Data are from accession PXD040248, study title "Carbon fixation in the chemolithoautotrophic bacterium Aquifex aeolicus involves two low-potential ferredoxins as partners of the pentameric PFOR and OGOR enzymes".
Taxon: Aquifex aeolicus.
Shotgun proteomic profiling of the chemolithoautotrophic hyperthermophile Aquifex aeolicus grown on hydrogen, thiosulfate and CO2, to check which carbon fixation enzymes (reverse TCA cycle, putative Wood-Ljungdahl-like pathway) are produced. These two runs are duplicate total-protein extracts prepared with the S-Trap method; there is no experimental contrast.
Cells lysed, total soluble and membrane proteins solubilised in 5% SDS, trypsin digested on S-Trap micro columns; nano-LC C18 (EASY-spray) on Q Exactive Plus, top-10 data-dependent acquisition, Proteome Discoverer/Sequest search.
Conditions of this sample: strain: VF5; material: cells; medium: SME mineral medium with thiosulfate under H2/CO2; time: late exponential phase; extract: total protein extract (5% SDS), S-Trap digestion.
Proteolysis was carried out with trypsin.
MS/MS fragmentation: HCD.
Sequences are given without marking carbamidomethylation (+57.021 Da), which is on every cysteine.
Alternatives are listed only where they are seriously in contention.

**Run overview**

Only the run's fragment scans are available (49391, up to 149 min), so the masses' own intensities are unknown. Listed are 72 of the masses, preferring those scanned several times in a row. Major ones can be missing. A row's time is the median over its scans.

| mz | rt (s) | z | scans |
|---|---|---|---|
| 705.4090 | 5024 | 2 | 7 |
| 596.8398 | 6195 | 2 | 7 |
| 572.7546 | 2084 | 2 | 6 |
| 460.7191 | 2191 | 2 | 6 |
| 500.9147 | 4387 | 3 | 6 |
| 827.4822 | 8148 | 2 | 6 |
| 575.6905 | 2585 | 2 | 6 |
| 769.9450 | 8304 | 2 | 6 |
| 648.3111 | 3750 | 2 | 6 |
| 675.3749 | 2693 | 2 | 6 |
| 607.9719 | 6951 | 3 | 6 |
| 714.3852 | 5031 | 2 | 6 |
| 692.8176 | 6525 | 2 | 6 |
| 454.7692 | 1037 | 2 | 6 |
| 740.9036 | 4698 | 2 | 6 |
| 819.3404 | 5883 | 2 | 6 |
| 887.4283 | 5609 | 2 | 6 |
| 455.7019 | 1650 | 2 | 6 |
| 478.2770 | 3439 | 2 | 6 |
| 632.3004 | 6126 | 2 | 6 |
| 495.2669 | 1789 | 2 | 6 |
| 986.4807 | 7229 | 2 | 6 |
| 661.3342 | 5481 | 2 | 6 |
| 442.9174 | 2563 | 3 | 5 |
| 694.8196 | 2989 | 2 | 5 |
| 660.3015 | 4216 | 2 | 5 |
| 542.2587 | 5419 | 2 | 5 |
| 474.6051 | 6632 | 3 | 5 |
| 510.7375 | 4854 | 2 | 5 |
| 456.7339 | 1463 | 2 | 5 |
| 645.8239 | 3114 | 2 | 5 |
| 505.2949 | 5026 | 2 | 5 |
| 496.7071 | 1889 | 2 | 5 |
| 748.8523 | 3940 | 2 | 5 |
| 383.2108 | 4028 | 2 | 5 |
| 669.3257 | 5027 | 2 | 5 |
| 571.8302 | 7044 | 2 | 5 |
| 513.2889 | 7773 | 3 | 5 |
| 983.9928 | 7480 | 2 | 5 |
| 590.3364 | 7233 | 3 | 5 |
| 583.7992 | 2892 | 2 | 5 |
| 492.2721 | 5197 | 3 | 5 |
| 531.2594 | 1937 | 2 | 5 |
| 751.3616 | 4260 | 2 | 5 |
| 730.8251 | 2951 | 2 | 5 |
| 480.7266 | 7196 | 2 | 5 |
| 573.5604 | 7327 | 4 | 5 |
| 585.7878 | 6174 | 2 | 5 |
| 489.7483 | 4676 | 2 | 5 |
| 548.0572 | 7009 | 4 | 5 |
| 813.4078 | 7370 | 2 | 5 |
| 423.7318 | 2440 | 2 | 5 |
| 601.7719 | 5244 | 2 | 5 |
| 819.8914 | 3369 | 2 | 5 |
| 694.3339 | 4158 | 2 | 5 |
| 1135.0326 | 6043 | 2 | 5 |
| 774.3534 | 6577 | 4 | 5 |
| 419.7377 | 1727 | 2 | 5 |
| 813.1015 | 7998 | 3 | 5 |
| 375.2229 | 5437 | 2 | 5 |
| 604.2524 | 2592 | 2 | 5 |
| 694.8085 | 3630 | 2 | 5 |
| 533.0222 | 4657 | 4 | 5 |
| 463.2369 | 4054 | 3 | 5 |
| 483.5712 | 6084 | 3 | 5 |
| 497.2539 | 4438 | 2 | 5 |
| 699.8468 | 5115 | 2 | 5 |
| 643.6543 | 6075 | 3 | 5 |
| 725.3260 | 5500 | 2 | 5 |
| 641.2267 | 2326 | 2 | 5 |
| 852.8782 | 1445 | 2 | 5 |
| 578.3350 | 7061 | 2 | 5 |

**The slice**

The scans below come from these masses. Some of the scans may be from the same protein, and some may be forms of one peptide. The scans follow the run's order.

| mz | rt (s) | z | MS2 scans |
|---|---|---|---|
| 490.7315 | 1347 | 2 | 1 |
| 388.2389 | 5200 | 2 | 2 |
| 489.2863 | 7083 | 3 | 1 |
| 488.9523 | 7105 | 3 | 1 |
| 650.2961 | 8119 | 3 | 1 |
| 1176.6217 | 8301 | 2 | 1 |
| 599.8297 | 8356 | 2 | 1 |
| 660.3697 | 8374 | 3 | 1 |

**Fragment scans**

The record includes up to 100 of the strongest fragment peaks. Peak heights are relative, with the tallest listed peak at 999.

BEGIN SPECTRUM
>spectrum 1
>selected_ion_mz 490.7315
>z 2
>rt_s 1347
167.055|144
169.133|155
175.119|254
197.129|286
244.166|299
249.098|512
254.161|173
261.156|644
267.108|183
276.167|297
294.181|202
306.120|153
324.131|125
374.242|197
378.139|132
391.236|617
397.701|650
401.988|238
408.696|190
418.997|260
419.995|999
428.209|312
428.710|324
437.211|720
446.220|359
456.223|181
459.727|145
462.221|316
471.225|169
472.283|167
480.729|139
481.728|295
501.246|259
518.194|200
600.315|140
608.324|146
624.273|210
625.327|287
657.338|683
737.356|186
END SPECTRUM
Peak labels: y1 (175.119), b3-H2O (306.120), b3 (324.131), y6 2+ (397.701), p-H2O 2+ (481.728), y3 (501.246), y4 (600.315), y5 (657.338)
Assignment: EGHGVYYR
How sure: 99%

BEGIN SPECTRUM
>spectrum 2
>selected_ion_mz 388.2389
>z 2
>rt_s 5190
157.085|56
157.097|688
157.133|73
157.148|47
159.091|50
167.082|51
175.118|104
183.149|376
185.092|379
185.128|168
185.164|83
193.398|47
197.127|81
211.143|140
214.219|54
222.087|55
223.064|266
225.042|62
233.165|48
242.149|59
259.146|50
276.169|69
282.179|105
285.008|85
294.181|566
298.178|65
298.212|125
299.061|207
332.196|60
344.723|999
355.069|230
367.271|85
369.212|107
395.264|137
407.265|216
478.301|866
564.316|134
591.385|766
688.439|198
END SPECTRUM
Peak labels: a2 (157.097), int IA-CO (157.133), b2-H2O (167.082), int PI-CO (183.149), b2 (185.092), int IA (185.128), int PI (211.143), y2-H2O (276.169), int PIA (282.179), y2 (294.181), b3 (298.178), int IAL (298.212), int ALF (332.196), y6 2+ (344.723), b4 (369.212), int PIAL (395.264), y3 (407.265), y4 (478.301), y5 (591.385), y6 (688.439)
Assignment: SPIALFK
How sure: 99%

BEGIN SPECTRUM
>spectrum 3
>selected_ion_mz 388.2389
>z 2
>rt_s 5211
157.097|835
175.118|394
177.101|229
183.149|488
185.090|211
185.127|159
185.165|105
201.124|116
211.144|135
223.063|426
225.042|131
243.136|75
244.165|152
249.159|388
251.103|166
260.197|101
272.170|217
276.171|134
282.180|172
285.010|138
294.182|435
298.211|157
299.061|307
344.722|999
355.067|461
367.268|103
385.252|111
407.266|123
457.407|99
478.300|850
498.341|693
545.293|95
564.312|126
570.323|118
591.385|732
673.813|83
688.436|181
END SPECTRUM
The same precursor as scan 2 and at about the same time. The peaks in common include that scan's b2, y2, y3, y4, y5, y6 and y6 2+.
Peak labels: a2 (157.097), int PI-CO (183.149), b2 (185.090), int IA (185.127), int PI (211.144), y2-H2O (276.171), int PIA (282.180), y2 (294.182), int IAL (298.211), y6 2+ (344.722), y3 (407.266), y4 (478.300), y5 (591.385), y6 (688.436)
Assignment: SPIALFK
How sure: 99%

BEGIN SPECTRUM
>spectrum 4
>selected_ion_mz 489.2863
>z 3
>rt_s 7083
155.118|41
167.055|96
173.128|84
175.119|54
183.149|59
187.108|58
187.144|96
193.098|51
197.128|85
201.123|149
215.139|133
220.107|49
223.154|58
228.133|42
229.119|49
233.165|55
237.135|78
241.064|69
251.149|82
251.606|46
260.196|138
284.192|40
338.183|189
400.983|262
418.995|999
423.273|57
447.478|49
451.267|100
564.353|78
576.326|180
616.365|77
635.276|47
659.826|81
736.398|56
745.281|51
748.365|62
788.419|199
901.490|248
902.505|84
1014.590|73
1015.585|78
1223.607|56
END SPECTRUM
Peak labels: y3 2+ (187.144), b2-H2O (197.128), b2 (215.139), y2 (260.196), int TVH (338.183), a4 (423.273), b4 (451.267), b5 (564.353), y10 2+ (576.326), y5 (616.365), y7 (788.419), y8 (901.490), y9 (1014.590), y9 isotope (1015.585)
Assignment: LTVHILGDENLLK selected as M+1
How sure: 99%

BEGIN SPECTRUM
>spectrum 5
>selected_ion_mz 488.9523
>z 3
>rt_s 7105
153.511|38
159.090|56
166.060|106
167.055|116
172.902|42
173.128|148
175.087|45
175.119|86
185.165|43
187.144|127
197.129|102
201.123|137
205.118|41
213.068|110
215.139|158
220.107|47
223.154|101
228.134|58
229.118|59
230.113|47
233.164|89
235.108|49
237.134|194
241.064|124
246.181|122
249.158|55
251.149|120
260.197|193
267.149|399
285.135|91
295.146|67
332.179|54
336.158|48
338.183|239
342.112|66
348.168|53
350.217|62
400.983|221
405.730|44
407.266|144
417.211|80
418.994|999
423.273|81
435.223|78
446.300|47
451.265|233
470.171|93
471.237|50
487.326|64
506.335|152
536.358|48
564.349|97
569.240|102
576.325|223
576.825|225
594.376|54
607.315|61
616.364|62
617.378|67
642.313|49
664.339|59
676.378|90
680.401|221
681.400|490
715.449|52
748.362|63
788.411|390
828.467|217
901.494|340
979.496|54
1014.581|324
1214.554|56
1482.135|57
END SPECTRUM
Peak labels: y3 2+ (187.144), b2-H2O (197.129), b2 (215.139), y2 (260.197), int TVH (338.183), int VHI (350.217), a4 (423.273), b4 (451.265), y4 (487.326), a5 (536.358), b5 (564.349), y10 2+ (576.325), y10 2+ isotope (576.825), y5 (616.364), y12 2+ (676.378), y7 (788.411), y8 (901.494), y9 (1014.581)
Assignment: LTVHILGDENLLK
How sure: 99%

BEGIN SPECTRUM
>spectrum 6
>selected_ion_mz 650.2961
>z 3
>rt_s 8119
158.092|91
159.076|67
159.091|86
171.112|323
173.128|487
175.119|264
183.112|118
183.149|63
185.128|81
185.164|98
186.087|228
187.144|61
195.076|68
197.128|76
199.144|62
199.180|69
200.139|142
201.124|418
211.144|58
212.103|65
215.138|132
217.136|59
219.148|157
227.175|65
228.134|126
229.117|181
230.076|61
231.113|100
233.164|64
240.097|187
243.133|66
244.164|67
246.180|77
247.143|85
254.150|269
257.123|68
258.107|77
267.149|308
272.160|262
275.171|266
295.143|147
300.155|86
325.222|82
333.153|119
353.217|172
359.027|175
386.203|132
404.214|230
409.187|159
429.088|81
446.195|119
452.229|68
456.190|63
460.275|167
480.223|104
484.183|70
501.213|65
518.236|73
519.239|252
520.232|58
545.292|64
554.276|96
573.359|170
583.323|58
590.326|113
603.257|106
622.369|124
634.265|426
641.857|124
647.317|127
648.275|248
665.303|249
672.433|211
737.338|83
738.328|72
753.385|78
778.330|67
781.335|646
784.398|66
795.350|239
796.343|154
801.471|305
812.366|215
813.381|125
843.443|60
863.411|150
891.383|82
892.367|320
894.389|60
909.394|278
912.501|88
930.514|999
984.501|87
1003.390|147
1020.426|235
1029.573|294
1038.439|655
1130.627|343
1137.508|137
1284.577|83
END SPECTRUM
Peak labels: none made
Assignment: no confident match

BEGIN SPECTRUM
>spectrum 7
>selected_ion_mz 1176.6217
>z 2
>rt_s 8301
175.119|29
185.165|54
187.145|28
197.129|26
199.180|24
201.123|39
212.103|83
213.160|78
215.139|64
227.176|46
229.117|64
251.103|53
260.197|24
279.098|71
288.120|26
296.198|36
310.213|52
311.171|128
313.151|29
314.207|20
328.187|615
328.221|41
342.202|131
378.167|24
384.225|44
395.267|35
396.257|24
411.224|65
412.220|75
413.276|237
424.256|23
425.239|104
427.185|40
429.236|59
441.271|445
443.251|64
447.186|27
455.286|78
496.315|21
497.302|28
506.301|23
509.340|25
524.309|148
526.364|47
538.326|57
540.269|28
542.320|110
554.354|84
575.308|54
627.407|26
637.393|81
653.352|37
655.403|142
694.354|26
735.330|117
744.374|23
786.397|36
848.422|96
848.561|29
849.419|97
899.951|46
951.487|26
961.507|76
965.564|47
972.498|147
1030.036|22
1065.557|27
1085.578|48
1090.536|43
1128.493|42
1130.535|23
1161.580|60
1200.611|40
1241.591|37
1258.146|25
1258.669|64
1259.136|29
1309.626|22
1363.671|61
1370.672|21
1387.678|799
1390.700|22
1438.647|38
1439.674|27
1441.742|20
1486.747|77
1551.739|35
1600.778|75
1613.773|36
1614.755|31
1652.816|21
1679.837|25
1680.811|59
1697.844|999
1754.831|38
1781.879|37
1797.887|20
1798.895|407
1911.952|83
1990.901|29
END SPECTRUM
Peak labels: a2 (185.165), int IT-CO (187.145), int VP (197.129), int LI-CO (199.180), int DL-CO (201.123), int PN (212.103), b2 (213.160), int IT (215.139), int LI (227.176), int DL (229.117), y2 (260.197), int LIT-H2O (310.213), int PNV (311.171), int TPN (313.151), b3 (328.187), int LIT (328.221), int DLI (342.202), int TPNV (412.220), a4 (413.276), int PEAE (427.185), b4 (441.271), int DLIT (443.251), a5 (526.364), int PEAEI (540.269), b5 (554.354), y5 (575.308), a6 (627.407), b6-H2O (637.393), int PEAEIL (653.352), b6 (655.403), y12 2+ (694.354), y6 (735.330), y7 (848.422), y15 2+ (849.419), y16 2+ (899.951), y8 (961.507), b9 (965.564), y9 (1090.536), y10 (1161.580), y12-NH3 (1370.672), y12 (1387.678), y13 (1486.747), y14 (1600.778), y15-H2O (1679.837), y15-NH3 (1680.811), y15 (1697.844), y16-NH3 (1781.879), y16 (1798.895), y17 (1911.952)
Assignment: IVDLITPNVPEAEILCGEEIK
How sure: 99%

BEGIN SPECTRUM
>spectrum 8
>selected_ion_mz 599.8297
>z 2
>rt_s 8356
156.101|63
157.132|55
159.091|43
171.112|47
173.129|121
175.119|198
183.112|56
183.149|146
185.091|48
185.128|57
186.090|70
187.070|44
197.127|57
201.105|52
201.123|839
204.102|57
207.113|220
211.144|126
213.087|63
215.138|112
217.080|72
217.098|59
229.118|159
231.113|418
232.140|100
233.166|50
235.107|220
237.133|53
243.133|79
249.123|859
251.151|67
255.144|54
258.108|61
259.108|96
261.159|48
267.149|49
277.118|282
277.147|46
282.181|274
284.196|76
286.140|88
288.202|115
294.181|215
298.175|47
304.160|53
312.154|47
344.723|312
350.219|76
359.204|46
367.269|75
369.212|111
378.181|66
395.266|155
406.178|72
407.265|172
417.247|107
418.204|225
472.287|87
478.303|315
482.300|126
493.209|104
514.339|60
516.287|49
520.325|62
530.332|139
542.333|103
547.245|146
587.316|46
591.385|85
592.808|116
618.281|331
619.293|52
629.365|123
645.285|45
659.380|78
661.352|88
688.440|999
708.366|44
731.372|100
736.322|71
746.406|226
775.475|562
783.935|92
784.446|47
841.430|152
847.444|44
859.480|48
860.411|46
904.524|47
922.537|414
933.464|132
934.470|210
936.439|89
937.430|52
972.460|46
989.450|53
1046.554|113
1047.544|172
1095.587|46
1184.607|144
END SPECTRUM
Relative to scan 2, this peptide measures about 423.18 Da heavier. The peaks in common include scan 2's y2, y3, y4, y5, y6 and y6 2+.
Peak labels: a2 (249.123), b2-H2O (259.108), b2 (277.118), int PIA (282.181), y2 (294.181), int SPI (298.175), y6 2+ (344.723), int SPIA (369.212), int PIAL (395.266), b3-H2O (406.178), y3 (407.265), y4 (478.303), b4-H2O (493.209), int PIALF (542.333), y5 (591.385), y6 (688.440), y7 (775.475), y8-H2O (904.524), y8 (922.537)
Assignment: EFFSPIALFK
How sure: 99%

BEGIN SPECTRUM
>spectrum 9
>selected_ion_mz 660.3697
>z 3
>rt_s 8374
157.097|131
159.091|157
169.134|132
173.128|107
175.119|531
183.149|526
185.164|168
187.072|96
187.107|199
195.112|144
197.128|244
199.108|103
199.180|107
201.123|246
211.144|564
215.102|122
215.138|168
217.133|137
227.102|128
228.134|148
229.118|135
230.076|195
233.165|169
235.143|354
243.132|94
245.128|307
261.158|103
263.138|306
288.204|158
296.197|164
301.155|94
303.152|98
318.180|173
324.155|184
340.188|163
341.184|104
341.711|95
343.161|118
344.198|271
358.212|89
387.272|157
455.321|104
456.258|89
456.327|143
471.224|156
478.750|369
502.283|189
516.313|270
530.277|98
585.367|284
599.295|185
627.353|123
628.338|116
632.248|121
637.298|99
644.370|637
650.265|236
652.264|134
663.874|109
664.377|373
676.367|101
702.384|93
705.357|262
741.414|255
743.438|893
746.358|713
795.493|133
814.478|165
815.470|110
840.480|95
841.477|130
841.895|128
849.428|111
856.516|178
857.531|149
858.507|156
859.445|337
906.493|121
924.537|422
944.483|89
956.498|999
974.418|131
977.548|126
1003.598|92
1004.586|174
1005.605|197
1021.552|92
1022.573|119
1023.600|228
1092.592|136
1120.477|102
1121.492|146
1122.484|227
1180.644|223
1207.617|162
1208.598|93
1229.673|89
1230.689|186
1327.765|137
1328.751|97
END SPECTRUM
Peak labels: y1 (175.119), int PLE (340.188), b6 2+ (341.711), int PLF (358.212), y7 2+ (478.750), b5 (585.367), y4 (599.295), y5 (746.358), b7 (795.493), y6 (859.445), b8 (924.537), y7 (956.498), b9-H2O (1005.605), b9 (1023.600)
Assignment: KLETLPLEVPLFYNFR
How sure: 99%
Probably mixed in: VGGGMTM[Oxidation]PPEFIVQEVLR (3+), giving b2 (157.097), y2 (288.204), y3 (387.272), y4 (516.313), y5 (644.370), b7 (650.265), y6 (743.438), y8 (1003.598), b11 (1120.477)

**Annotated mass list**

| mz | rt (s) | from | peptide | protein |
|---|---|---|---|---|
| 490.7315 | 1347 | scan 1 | EGHGVYYR | CRISPR-associated protein Cas5 (O66696) |
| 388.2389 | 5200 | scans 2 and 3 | SPIALFK | CRISPR-associated protein Cas5 (O66696) |
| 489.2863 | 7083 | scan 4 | LTVHILGDENLLK selected as M+1 | CRISPR-associated protein Cas5 (O66696) |
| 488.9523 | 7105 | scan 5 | LTVHILGDENLLK | CRISPR-associated protein Cas5 (O66696) |
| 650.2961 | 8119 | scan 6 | not assigned | - |
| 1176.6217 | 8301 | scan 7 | IVDLITPNVPEAEILCGEEIK | thiD |
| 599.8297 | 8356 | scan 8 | EFFSPIALFK | CRISPR-associated protein Cas5 (O66696) |
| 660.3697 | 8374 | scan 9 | KLETLPLEVPLFYNFR | CRISPR-associated protein Cas5 (O66696) |

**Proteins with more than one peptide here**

- Scans 1, 2, 3, 4, 5, 8 and 9: 5 peptides of CRISPR-associated protein Cas5 (aq_373, O66696). These scans cover residues 7-16, 79-107 and 169-176 of its 219 residues.